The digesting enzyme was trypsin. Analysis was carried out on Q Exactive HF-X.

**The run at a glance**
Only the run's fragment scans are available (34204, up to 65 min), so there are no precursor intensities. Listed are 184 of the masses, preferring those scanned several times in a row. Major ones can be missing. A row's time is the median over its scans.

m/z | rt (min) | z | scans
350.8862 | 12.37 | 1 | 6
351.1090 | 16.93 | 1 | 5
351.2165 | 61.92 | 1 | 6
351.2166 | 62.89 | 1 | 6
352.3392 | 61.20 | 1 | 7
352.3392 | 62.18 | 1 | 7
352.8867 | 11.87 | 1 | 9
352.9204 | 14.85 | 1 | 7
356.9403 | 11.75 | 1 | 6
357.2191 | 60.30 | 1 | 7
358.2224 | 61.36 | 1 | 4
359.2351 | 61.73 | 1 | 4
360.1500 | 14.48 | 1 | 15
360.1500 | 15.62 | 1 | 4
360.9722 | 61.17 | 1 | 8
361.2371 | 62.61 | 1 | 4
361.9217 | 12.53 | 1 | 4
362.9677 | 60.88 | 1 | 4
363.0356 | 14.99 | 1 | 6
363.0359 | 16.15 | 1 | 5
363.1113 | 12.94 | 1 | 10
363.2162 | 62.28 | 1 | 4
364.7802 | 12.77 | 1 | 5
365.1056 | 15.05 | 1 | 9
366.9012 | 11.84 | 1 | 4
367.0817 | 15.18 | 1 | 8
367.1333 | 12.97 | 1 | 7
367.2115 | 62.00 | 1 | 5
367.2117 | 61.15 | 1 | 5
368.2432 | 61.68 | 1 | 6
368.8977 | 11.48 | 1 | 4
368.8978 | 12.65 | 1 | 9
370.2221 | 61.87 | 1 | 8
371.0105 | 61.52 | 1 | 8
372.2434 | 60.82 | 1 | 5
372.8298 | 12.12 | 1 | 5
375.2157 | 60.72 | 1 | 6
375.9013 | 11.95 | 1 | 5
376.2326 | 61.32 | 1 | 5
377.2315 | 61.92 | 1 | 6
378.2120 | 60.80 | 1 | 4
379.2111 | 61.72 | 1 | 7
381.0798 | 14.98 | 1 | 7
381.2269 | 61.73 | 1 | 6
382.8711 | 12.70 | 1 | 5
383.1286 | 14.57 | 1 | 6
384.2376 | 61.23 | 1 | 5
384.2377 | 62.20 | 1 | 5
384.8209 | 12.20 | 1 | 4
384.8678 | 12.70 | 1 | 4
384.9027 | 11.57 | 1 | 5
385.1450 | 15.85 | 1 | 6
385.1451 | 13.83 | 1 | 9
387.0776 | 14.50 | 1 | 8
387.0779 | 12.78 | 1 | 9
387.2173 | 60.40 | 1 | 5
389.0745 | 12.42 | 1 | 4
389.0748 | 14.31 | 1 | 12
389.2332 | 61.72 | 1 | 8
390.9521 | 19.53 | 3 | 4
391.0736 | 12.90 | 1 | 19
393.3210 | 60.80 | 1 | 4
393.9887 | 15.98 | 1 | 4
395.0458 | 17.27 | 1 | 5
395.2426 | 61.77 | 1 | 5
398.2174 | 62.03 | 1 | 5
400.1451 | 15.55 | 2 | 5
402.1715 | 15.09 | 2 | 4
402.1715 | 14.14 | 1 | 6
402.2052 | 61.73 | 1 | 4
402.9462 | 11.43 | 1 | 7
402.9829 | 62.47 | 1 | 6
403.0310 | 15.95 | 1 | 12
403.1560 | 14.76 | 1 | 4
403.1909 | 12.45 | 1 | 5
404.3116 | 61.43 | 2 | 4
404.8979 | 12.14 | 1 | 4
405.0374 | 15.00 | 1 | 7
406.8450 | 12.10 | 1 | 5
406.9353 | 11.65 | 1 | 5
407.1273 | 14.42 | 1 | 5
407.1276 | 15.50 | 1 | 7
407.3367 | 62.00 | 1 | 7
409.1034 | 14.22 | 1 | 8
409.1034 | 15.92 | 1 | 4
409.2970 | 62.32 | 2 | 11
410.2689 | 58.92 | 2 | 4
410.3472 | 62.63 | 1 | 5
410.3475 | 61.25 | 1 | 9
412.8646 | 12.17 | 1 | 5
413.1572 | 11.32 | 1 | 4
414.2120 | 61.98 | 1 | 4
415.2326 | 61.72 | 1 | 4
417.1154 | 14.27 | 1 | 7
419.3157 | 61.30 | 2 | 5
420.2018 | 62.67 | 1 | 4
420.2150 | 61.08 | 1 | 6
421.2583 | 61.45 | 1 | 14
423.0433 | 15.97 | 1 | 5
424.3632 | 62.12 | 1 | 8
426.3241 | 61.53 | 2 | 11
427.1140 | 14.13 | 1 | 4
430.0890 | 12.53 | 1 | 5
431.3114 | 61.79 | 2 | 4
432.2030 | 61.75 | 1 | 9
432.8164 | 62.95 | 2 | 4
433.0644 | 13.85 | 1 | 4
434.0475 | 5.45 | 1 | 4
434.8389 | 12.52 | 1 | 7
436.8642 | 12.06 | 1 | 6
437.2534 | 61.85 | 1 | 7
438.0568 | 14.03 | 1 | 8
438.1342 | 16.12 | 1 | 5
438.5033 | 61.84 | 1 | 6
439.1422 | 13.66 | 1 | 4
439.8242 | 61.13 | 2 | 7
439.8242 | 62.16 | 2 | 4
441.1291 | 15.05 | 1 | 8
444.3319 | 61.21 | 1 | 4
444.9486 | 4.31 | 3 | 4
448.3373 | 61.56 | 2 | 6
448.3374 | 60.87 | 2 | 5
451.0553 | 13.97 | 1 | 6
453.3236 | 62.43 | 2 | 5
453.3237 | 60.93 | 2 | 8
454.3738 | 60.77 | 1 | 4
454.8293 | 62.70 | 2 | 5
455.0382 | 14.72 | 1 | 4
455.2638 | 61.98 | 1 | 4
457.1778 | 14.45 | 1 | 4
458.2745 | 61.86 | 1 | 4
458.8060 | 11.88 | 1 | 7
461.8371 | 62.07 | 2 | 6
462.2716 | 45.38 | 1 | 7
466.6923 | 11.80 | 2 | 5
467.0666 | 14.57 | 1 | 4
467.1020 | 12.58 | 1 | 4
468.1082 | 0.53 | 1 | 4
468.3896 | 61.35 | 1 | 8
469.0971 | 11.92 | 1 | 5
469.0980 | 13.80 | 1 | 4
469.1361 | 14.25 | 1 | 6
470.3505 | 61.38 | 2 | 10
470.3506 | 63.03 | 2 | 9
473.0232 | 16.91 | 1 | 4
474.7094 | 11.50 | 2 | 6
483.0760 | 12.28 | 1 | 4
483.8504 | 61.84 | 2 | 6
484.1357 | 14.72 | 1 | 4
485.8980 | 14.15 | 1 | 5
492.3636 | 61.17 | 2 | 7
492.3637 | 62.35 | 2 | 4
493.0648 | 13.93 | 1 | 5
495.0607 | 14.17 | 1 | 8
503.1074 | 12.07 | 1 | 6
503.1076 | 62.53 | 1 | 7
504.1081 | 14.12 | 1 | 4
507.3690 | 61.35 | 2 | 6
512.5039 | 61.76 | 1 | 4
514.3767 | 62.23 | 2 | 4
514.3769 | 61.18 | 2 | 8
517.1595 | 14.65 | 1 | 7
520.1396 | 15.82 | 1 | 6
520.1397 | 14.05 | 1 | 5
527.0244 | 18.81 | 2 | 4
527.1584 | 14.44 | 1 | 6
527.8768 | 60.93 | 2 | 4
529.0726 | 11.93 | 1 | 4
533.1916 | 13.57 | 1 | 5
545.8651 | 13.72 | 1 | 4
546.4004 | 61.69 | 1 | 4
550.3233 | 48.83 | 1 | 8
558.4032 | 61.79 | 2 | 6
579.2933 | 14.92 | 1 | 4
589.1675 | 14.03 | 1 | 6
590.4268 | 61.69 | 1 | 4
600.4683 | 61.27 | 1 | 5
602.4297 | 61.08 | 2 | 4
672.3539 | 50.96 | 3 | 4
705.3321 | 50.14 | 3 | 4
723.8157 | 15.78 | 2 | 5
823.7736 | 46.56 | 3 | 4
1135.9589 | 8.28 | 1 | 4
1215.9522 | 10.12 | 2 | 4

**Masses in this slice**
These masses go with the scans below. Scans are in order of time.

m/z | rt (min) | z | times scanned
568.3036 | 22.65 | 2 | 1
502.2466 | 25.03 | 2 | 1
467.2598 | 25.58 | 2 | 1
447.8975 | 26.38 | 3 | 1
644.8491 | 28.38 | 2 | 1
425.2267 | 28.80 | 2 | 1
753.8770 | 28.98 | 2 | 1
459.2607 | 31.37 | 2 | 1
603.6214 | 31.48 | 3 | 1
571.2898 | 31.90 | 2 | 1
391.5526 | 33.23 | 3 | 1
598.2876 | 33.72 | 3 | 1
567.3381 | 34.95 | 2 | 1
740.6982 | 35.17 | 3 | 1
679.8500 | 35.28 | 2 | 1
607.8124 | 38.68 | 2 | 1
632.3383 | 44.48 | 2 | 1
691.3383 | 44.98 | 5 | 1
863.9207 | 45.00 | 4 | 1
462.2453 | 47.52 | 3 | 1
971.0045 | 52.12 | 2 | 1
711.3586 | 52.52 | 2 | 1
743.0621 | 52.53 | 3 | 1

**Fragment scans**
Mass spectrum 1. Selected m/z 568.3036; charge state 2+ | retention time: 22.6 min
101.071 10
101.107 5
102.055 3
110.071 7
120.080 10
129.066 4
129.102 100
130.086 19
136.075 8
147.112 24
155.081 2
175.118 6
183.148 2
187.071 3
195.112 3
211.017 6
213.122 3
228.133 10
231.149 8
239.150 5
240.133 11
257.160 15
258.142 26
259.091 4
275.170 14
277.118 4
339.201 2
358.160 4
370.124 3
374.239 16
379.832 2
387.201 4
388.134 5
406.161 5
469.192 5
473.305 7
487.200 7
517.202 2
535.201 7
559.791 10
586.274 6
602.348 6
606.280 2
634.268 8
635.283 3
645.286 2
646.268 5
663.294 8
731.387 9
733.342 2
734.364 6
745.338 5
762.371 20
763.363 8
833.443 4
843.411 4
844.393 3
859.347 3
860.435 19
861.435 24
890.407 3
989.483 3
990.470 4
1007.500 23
Explained peaks: no ion series assigned
Shortlist: unknown

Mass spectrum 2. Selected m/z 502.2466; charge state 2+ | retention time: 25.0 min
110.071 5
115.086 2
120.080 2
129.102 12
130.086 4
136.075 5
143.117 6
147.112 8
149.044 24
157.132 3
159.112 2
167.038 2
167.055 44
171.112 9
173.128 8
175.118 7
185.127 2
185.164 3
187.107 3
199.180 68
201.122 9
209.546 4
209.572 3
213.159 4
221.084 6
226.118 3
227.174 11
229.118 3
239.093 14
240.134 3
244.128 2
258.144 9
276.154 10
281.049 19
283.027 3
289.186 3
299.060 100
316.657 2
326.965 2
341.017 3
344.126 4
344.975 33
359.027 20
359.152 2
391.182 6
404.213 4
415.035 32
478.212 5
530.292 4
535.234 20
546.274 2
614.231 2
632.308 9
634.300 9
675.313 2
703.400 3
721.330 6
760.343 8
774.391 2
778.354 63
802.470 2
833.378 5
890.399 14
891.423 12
Explained peaks:
y1 147.112
y3 289.186
y4 404.213
y6 632.308
y6(2+) 316.657
y9 833.378
y10 890.399
b2 171.112
y1-H2O 129.102
y1-NH3 130.086
y2-NH3 201.122
a2 143.117
Shortlist: {"LGGGSPMDAAK": "85%"}

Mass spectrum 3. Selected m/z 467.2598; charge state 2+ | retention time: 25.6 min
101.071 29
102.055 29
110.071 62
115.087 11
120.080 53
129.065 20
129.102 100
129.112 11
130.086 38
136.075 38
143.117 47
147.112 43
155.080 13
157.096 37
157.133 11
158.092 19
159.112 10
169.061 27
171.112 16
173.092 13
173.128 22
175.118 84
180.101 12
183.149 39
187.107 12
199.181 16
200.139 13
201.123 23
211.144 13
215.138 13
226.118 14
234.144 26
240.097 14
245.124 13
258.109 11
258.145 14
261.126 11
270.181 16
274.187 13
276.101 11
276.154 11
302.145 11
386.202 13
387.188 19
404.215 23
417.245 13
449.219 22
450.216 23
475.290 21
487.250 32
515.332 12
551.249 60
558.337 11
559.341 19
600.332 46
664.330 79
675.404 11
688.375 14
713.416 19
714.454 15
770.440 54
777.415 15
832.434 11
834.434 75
Explained peaks:
y1 147.112
y2 276.154
y3 404.215
y4 551.249
y5 664.330
y6 777.415
y7 834.434
b2 157.096
b3 270.181
y1-NH3 130.086
y2-H2O 258.145
y3-H2O 386.202
y3-NH3 387.188
y4-CH4SO 487.250
y5-CH4SO 600.332
y6-CH4SO 713.416
y7-CH4SO 770.440
a2 129.102
imm Q 101.071
imm E 102.055
Shortlist: {"VGIIM[+15.9949]QEK": "90%"}

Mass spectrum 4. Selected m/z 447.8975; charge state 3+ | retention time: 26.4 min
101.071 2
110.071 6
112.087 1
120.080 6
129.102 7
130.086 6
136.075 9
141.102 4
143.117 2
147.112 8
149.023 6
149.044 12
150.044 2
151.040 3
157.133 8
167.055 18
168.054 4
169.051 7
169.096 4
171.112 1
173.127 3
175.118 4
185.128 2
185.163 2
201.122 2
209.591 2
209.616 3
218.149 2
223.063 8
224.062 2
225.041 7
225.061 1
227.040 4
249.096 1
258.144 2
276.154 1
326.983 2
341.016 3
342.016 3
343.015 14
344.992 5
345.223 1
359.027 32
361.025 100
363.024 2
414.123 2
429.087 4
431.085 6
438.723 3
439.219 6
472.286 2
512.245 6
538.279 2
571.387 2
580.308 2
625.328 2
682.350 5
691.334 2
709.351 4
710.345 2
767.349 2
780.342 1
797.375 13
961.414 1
Explained peaks:
y1 147.112
y2 218.149
y7 767.349
b2 169.096
y1-H2O 129.102
y1-NH3 130.086
y2-NH3 201.122
a2 141.102
imm H 110.071
imm Y 136.075
Shortlist: {"PAVLGHDEAAYAK": "40%"}

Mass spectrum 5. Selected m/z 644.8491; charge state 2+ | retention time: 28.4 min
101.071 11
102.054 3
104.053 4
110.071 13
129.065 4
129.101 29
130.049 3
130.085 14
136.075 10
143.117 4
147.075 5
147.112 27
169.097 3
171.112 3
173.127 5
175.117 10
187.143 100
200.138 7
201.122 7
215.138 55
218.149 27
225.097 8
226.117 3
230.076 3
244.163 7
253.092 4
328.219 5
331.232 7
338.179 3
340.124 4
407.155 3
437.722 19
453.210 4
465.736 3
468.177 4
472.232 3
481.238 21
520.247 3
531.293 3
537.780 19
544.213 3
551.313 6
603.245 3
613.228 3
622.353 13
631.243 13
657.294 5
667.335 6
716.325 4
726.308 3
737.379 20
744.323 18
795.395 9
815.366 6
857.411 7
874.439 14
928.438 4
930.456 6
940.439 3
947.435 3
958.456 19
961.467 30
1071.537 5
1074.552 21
Explained peaks:
y1 147.112
y2 218.149
y3 331.232
y5 551.313
y6 622.353
y7 737.379
y8 874.439
y8(2+) 437.722
y9 961.467
y9(2+) 481.238
y10 1074.552
y10(2+) 537.780
b2 215.138
b3 328.219
b6 667.335
b8 795.395
b9 958.456
b10 1071.537
y1-H2O 129.101
y1-NH3 130.085
y2-H2O 200.138
y2-NH3 201.122
y8-NH3 857.411
y9-H2O(2+) 472.232
b9-H2O 940.439
a2 187.143
a9 930.456
internal AG-CO 101.071
internal AG 129.065
internal SH 225.097
internal HD 253.092
internal ISH 338.179
internal SHD 340.124
internal DAGY 407.155
imm H 110.071
imm Y 136.075
Shortlist: {"TIISHDAGYIAK": "99%"}

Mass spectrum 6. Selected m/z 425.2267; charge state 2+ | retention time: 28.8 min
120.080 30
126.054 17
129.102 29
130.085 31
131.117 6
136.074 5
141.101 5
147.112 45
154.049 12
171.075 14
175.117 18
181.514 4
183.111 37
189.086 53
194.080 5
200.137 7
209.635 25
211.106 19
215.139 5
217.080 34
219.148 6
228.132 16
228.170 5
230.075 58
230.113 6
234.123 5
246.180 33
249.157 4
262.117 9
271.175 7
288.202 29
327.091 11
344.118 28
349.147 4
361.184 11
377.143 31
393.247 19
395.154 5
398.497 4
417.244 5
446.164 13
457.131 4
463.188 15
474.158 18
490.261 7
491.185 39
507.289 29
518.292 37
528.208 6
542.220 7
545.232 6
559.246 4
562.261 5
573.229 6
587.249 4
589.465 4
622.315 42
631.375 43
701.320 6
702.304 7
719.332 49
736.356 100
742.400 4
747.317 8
Explained peaks:
y1 147.112
y2 246.180
y3 393.247
y4 507.289
y5 622.315
y6 736.356
b2 228.132
y1-H2O 129.102
y1-NH3 130.085
y2-H2O 228.170
y4-NH3 490.261
y6-NH3 719.332
b2-NH3 211.106
a2 200.137
internal NDN 344.118
internal NFV 361.184
internal DNF 377.143
internal NDNF 491.185
imm F 120.080
Shortlist: {"LNDNFVK": "99%"}

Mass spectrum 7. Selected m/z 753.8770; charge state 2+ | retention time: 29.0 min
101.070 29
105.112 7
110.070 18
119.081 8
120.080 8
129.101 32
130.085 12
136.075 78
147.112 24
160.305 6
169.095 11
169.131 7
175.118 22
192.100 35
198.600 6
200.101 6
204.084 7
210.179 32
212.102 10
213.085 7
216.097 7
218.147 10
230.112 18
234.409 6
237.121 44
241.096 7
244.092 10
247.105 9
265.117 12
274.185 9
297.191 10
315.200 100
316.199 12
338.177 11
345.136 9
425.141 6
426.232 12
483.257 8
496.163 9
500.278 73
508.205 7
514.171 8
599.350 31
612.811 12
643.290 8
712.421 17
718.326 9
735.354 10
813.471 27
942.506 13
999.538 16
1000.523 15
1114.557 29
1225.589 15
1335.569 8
Explained peaks:
y1 147.112
y2 218.147
y3 315.200
y5 500.278
y6 599.350
y7 712.421
y8 813.471
y9 942.506
y10 999.538
y11 1114.557
b2 265.117
b4 508.205
y1-H2O 129.101
y1-NH3 130.085
y3-H2O 297.191
y4-NH3 426.232
y5-NH3 483.257
y12-NH3 1225.589
y12-H2O(2+) 612.811
b2-H2O 247.105
a2 237.121
internal PA 169.095
internal TQ-H2O 212.102
internal QD-CO 216.097
internal TQ 230.112
internal QD 244.092
internal TQD 345.136
imm Q 101.070
imm Y 136.075
Shortlist: {"YTQDGETLVGQPAK": "99%"}

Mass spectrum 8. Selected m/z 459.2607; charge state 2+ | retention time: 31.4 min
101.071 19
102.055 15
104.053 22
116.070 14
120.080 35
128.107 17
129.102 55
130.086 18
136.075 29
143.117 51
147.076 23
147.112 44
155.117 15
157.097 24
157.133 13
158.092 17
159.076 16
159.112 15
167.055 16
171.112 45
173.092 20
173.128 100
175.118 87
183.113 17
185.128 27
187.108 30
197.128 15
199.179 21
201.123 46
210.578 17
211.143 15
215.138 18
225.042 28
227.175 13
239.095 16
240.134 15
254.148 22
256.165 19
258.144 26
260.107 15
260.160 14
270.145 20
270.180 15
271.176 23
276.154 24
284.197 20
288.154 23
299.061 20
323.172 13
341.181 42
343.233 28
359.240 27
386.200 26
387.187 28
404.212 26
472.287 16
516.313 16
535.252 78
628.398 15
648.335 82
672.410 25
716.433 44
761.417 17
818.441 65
Compared with scan 3, the neutral mass is about 16.00 Da lighter. Recurring here: that scan's b2, b3, y1, y2 and y3. Moved by the same mass: scan 3's y4 to 535.252, y5 to 648.335, y6 to 761.417, y7 to 818.441.
Explained peaks:
y1 147.112
y2 276.154
y3 404.212
y4 535.252
y5 648.335
y6 761.417
y7 818.441
b2 157.097
b3 270.180
y1-NH3 130.086
y2-H2O 258.144
y3-H2O 386.200
y3-NH3 387.187
a2 129.102
internal GII 284.197
imm Q 101.071
imm E 102.055
imm M 104.053
Shortlist: {"VGIIMQEK": "99%"}

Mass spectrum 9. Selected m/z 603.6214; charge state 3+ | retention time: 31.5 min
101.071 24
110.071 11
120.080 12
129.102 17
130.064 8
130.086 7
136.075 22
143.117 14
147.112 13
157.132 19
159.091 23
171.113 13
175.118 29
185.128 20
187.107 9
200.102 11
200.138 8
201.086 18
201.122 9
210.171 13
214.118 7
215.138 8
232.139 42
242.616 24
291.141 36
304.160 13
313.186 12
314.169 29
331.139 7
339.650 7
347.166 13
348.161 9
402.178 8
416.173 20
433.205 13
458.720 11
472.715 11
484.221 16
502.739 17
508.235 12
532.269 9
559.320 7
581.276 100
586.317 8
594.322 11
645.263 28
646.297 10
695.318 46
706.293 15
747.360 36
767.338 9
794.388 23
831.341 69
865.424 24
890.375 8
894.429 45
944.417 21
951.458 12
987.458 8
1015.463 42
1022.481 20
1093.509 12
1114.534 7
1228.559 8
Explained peaks:
y1 175.118
y2 232.139
y3 347.166
y4 484.221
y4(2+) 242.616
y5 581.276
y5(2+) 291.141
y6 695.318
y6(2+) 348.161
y7 794.388
y8 865.424
b5 645.263
b6 831.341
b6(2+) 416.173
b7 944.417
b7(2+) 472.715
b8 1015.463
b8(2+) 508.235
b9 1114.534
b10 1228.559
y6-NH3(2+) 339.650
b3-H2O(2+) 201.086
b6-CH4SO 767.338
b8-CH4SO 951.458
internal AV-CO 143.117
internal IA-CO 157.132
internal AV 171.113
internal IA 185.128
internal VN 214.118
imm H 110.071
imm W 159.091
Shortlist: {"M[+15.9949]DRPEWIAVNPHDGR": "99%"}

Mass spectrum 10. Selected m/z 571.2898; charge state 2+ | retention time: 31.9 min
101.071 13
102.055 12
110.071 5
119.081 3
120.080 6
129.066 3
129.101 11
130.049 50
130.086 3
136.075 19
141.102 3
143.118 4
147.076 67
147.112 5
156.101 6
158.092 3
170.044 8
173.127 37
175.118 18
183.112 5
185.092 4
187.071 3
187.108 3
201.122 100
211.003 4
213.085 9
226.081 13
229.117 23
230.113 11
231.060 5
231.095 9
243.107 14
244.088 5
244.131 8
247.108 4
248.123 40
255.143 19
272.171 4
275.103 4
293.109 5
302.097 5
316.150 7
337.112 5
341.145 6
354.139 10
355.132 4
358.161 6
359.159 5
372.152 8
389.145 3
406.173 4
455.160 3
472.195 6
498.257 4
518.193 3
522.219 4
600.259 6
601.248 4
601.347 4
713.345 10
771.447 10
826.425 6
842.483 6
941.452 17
Explained peaks:
y1 175.118
y3 498.257
y5 713.345
y6 826.425
y7 941.452
b2 201.122
b3 316.150
y1-NH3 158.092
b2-H2O 183.112
a2 173.127
imm Q 101.071
imm H 110.071
Shortlist: {"TVDISQWHR": "98%"}

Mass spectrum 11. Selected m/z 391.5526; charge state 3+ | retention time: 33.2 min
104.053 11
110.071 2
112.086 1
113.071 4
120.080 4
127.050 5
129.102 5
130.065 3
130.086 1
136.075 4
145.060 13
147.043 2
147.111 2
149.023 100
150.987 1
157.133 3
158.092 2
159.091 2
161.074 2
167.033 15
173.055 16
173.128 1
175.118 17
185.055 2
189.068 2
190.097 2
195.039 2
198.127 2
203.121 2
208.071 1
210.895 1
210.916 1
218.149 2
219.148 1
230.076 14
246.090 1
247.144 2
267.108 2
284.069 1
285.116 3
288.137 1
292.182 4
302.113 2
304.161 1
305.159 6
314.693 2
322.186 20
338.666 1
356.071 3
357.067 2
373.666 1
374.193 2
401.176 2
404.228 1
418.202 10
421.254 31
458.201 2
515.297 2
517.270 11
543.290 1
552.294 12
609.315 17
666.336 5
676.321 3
Explained peaks:
y1 175.118
y2 304.161
y3 418.202
y4 517.270
b4 543.290
y1-NH3 158.092
y3-NH3 401.176
a4 515.297
imm R-NH3 112.086
imm W 159.091
Shortlist: {"LKDWIVNER": "90%"}

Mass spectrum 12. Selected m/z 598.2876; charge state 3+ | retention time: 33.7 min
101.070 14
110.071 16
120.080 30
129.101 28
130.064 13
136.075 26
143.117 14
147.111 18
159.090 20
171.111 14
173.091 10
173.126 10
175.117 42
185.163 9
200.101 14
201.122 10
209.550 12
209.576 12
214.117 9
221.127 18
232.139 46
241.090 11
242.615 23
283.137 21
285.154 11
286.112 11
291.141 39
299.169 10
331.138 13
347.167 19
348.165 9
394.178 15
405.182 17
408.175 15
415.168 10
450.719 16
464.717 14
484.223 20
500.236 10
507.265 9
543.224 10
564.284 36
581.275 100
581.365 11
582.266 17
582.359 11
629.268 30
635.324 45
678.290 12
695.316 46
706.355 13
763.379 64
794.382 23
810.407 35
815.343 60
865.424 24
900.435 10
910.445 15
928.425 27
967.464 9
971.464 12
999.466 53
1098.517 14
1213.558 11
Compared with scan 9, this peptide measures about 16.00 Da lighter. Recurring here: scan 9's y4, y4(2+), y5, y5(2+), y6, y6(2+), y7 and y8. Shifted by that mass, divided by the ion's charge: scan 9's b5 to 629.268, b6 to 815.343, b6(2+) to 408.175, b7 to 928.425, b7(2+) to 464.717.
Explained peaks:
y1 175.117
y2 232.139
y3 347.167
y4 484.223
y4(2+) 242.615
y5 581.275
y5(2+) 291.141
y6 695.316
y6(2+) 348.165
y7 794.382
y8 865.424
b5 629.268
b6 815.343
b6(2+) 408.175
b7 928.425
b7(2+) 464.717
b8 999.466
b8(2+) 500.236
y6-NH3 678.290
a7 900.435
a8 971.464
internal AV-CO 143.117
internal AV 171.111
internal VN 214.117
internal AVN 285.154
imm H 110.071
imm W 159.090
Shortlist: {"MDRPEWIAVNPHDGR": "99%"}

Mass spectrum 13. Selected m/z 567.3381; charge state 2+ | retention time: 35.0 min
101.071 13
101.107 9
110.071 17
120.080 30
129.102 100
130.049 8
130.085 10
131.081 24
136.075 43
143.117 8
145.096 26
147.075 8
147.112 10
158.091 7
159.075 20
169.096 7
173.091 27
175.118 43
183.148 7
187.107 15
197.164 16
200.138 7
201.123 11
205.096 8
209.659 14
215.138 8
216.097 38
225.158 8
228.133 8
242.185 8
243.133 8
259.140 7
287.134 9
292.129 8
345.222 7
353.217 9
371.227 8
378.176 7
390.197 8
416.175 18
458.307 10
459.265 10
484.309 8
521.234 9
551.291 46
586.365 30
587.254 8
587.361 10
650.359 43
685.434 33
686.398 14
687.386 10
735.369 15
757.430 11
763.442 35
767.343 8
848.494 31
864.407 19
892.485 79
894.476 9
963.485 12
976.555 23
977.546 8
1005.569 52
Explained peaks:
y1 175.118
y5 551.291
y6 650.359
y7 763.442
y8 892.485
y9 1005.569
b2 242.185
b3 371.227
b4 484.309
y1-NH3 158.091
y3-NH3 378.176
b2-NH3 225.158
b3-H2O 353.217
a1 101.107
imm Y 136.075
Shortlist: {"KLQ[+0.9840]LVGVGYR": "99%"}

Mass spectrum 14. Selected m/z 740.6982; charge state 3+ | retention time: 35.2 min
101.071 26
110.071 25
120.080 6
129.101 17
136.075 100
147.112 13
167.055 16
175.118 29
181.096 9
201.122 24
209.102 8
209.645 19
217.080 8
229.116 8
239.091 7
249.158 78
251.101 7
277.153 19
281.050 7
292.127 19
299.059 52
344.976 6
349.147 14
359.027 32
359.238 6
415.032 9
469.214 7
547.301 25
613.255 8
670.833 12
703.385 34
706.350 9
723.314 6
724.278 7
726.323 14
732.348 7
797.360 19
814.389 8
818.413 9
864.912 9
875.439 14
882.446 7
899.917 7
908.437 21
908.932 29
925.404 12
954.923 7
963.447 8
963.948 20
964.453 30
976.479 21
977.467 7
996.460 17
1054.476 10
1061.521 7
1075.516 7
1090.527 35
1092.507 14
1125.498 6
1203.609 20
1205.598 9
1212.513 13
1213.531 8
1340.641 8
Explained peaks:
y1 175.118
y3 359.238
y5 547.301
y7 703.385
y8 818.413
y9 875.439
y10 976.479
y11 1090.527
y12 1203.609
y13(2+) 670.833
y14(2+) 706.350
y16(2+) 814.389
y17(2+) 864.912
y18(2+) 908.437
b2 277.153
y18-NH3(2+) 899.917
y19-H2O(2+) 963.447
y19-NH3(2+) 963.948
a2 249.158
internal AH 209.102
internal TN[+0.9840] 217.080
internal YQ 292.127
imm Q 101.071
imm H 110.071
imm Y 136.075
y18(2+) iso1 908.932
y19-NH3(2+) iso1 964.453
Shortlist: {"IYQSTTN[+0.9840]AHINTGDGVGMALR": "95%"}

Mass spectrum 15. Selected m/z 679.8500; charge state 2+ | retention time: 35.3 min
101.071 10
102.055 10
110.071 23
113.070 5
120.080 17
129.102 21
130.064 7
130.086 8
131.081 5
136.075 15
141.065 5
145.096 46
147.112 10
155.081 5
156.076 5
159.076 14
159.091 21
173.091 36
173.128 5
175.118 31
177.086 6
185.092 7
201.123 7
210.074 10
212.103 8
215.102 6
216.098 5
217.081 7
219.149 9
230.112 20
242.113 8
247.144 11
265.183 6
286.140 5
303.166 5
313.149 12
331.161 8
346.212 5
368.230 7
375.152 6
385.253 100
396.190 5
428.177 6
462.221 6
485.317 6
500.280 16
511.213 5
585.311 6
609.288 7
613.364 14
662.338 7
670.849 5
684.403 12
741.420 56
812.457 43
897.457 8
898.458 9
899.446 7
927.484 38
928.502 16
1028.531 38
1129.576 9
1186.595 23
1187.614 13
Explained peaks:
y1 175.118
y3 385.253
y4 500.280
y5 613.364
y6 684.403
y7 741.420
y8 812.457
y9 927.484
y10 1028.531
y11 1129.576
y12 1186.595
b2 173.091
b3 230.112
b4 331.161
y3-NH3 368.230
b2-H2O 155.081
b3-H2O 212.103
b4-H2O 313.149
a2 145.096
a4 303.166
internal GT-CO 131.081
internal GT-H2O 141.065
internal GT 159.076
internal TD 217.081
Shortlist: {"TAGTTDAGAIDPLR": "99%"}

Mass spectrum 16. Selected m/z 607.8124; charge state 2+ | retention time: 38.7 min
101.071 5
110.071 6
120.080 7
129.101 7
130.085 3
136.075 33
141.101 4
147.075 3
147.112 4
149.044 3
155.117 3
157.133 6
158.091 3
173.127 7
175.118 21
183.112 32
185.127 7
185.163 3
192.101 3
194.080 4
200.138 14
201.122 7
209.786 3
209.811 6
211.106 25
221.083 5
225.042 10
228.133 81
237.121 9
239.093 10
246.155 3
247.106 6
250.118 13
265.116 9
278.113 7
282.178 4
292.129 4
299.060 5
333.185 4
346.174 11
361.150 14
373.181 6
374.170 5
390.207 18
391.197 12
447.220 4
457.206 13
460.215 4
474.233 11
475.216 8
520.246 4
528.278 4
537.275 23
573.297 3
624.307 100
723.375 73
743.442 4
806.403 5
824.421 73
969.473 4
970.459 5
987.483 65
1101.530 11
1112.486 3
Explained peaks:
y1 175.118
y2 246.155
y3 333.185
y4 390.207
y5 537.275
y6 624.307
y7 723.375
y8 824.421
y9 987.483
y10 1101.530
b2 228.133
b3 391.197
y1-NH3 158.091
y5-NH3 520.246
y9-NH3 970.459
b2-NH3 211.106
b3-H2O 373.181
b3-NH3 374.170
b4-H2O 474.233
b4-NH3 475.216
b5-H2O 573.297
a2 200.138
internal TV-CO 173.127
internal TV-H2O 183.112
internal TV 201.122
internal YT-CO 237.121
internal YT-H2O 247.106
internal NY-CO 250.118
internal YT 265.116
internal NY 278.113
internal SFG 292.129
imm F 120.080
imm Y 136.075
Shortlist: {"LNYTVSFGSAR": "99%"}

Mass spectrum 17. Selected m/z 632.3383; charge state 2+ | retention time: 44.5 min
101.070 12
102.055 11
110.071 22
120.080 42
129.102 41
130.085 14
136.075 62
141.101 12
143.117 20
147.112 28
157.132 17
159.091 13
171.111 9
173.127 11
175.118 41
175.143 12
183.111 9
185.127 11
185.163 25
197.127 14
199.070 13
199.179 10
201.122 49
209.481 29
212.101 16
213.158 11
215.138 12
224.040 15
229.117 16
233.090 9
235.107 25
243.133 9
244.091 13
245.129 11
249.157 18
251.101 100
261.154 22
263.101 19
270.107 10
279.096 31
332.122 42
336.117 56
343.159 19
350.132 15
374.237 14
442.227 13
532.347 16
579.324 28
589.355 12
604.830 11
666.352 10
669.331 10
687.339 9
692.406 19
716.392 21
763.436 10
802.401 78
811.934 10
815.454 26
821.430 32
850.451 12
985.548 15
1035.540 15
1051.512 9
Explained peaks:
y1 175.118
y5 579.324
y6 692.406
y7 763.436
y10 1035.540
b2 229.117
a2 201.122
imm Y 136.075
Shortlist: {"DITGNAIGAYIR": "70%"}

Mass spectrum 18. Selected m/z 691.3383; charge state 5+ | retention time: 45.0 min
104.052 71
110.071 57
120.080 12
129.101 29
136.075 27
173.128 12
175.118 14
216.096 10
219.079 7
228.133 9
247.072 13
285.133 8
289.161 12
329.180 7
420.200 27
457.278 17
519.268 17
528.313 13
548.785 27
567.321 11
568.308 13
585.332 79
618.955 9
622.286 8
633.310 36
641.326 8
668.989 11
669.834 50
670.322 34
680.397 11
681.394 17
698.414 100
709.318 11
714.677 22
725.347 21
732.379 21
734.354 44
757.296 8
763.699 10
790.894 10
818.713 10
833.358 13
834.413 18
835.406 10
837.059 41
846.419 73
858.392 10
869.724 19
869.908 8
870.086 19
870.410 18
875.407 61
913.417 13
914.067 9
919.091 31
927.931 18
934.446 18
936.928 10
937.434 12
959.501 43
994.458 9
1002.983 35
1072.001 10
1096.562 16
Explained peaks: no ion series assigned
Shortlist: unassigned

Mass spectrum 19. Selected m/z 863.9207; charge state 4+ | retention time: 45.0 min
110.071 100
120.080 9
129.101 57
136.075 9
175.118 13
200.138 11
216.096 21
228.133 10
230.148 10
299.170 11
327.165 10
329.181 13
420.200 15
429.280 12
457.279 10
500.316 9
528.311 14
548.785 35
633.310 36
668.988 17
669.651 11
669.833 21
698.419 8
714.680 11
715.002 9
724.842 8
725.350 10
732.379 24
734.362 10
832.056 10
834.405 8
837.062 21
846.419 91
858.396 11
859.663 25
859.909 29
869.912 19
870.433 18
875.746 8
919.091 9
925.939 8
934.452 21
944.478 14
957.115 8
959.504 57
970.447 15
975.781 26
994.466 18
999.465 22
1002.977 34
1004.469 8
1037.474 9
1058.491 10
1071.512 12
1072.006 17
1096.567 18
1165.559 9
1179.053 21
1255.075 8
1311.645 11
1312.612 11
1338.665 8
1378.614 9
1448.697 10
Explained peaks: no ion series assigned
Shortlist: unassigned

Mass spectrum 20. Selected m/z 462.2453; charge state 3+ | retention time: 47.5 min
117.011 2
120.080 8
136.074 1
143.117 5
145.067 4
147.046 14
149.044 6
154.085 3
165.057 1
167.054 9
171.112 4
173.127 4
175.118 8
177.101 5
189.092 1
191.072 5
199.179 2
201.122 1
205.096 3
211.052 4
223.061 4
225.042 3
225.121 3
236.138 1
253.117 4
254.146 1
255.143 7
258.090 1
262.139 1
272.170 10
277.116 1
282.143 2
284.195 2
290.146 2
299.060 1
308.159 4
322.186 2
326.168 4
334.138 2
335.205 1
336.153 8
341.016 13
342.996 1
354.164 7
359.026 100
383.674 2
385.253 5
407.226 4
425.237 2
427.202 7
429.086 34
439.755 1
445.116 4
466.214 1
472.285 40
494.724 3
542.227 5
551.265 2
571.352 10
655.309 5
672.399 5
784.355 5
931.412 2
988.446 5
Explained peaks:
y1 175.118
y2 290.146
y3 427.202
y4 542.227
y5 655.309
y6 784.355
y7 931.412
y7(2+) 466.214
y8 988.446
y8(2+) 494.724
y9(2+) 551.265
b2 171.112
b3 284.195
y3-H2O(2+) 205.096
y6-H2O(2+) 383.674
a2 143.117
imm F 120.080
Shortlist: {"LGLLGFEIDHDR": "99%"}

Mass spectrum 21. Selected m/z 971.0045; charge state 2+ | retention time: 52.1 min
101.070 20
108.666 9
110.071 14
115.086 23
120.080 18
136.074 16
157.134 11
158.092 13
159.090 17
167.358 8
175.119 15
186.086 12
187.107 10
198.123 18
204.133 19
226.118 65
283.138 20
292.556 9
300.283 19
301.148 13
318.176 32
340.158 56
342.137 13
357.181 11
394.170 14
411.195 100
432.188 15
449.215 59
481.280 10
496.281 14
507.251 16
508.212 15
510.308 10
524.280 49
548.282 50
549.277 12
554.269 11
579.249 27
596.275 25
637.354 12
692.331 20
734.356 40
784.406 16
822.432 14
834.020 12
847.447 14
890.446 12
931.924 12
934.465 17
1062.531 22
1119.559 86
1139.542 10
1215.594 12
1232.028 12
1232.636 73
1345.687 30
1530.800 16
Explained peaks:
y2 204.133
y3 318.176
y4 449.215
y5 548.282
y6 734.356
y7 847.447
y8 934.465
y10 1062.531
y11 1119.559
y12 1232.636
y15 1530.800
b2 186.086
b3 283.138
b4 411.195
b6 596.275
b8 822.432
y2-NH3 187.107
y3-NH3 301.148
y4-NH3 432.188
b4-NH3 394.170
b5-NH3 508.212
b6-NH3 579.249
b7-NH3 692.331
a2 158.092
internal PQ-CO 198.123
internal PQ 226.118
internal PQN 340.158
internal PQNAI 524.280
imm Q 101.070
imm W 159.090
Shortlist: {"NAPQNAIIGGASLWVMNGK": "99%"}

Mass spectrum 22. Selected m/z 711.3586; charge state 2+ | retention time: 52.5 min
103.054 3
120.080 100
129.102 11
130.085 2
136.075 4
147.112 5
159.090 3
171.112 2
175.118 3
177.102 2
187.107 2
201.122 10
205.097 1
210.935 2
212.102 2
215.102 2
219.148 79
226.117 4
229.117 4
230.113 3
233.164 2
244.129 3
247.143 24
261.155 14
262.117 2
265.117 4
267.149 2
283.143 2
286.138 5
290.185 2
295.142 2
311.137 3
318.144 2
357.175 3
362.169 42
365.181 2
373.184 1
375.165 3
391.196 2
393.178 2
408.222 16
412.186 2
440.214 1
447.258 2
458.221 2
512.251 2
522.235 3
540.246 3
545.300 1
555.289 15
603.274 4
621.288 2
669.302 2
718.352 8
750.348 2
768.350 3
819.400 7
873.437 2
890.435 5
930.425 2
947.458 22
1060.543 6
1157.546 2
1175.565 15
Explained peaks:
y1 147.112
y2 261.155
y3 408.222
y4 555.289
y5 718.352
y6 819.400
y7 890.435
y8 947.458
y9 1060.543
y10 1175.565
b2 247.143
b3 362.169
y1-H2O 129.102
y1-NH3 130.085
y2-NH3 244.129
y3-NH3 391.196
y8-NH3 930.425
a2 219.148
internal LG 171.112
internal VD-CO 187.107
internal DL-CO 201.122
internal GAT-H2O 212.102
internal VD 215.102
internal DL 229.117
internal GAT 230.113
internal FN 262.117
internal TY 265.117
internal FF-CO 267.149
internal YF-CO 283.143
internal DLG 286.138
internal FF 295.142
internal YF 311.137
internal DLGA 357.175
internal GATY 393.178
internal TYF 412.186
imm F 120.080
imm Y 136.075
Shortlist: {"FVDLGATYFFNK": "99%"}

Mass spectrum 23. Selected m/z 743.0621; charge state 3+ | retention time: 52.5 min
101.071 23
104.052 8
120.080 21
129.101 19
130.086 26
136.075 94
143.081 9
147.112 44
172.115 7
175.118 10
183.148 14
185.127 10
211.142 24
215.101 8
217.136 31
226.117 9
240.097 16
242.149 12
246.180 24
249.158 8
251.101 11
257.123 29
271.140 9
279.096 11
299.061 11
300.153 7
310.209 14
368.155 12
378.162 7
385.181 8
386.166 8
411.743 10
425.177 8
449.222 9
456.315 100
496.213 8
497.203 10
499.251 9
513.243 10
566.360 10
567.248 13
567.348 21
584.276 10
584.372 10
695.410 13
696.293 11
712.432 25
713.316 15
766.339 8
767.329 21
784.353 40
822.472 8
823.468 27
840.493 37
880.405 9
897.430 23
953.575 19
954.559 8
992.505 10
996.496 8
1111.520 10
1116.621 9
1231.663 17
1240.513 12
Explained peaks:
y1 147.112
y2 246.180
y4 456.315
y5 584.372
y6 712.432
y7 840.493
y8 953.575
y9 1116.621
y10 1231.663
b2 143.081
b3 271.140
b5 513.243
b6 584.276
b7 713.316
b8 784.353
b9 897.430
b10 996.496
b11 1111.520
y1-H2O 129.101
y1-NH3 130.086
y5-NH3 567.348
y6-NH3 695.410
y7-NH3 823.468
b5-NH3 496.213
b6-NH3 567.248
b7-NH3 696.293
b8-H2O 766.339
b8-NH3 767.329
b9-NH3 880.405
internal PL-CO 183.148
internal AI 185.127
internal PL 211.142
internal VD 215.101
internal QP 226.117
internal LQ 242.149
internal DY-CO 251.101
internal QQ 257.123
internal DY 279.096
internal PLV 310.209
internal VDY 378.162
internal QQQ 385.181
internal NAEA 386.166
imm Q 101.071
imm Y 136.075
Shortlist: {"AAQQNAEAIVDYLQQQPLVK": "98%"}

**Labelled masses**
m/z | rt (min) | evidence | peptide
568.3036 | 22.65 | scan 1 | unknown
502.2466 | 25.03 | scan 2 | LGGGSPMDAAK
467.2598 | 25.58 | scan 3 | VGIIM[+15.9949]QEK
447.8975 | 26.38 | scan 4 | PAVLGHDEAAYAK (only a guess)
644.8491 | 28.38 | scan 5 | TIISHDAGYIAK
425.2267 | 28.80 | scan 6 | LNDNFVK
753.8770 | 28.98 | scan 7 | YTQDGETLVGQPAK
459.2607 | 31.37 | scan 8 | VGIIMQEK
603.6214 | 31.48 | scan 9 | M[+15.9949]DRPEWIAVNPHDGR
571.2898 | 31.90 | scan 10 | TVDISQWHR
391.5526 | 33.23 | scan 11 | LKDWIVNER
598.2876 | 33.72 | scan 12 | MDRPEWIAVNPHDGR
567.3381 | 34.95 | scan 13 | KLQ[+0.9840]LVGVGYR
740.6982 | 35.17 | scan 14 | IYQSTTN[+0.9840]AHINTGDGVGMALR
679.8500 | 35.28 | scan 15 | TAGTTDAGAIDPLR
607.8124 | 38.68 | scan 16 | LNYTVSFGSAR
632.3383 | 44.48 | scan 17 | DITGNAIGAYIR (uncertain)
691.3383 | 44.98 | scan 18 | unknown
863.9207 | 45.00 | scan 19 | unknown
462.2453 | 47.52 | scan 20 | LGLLGFEIDHDR
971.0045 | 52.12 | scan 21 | NAPQNAIIGGASLWVMNGK
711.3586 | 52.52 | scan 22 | FVDLGATYFFNK
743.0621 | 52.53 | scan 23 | AAQQNAEAIVDYLQQQPLVK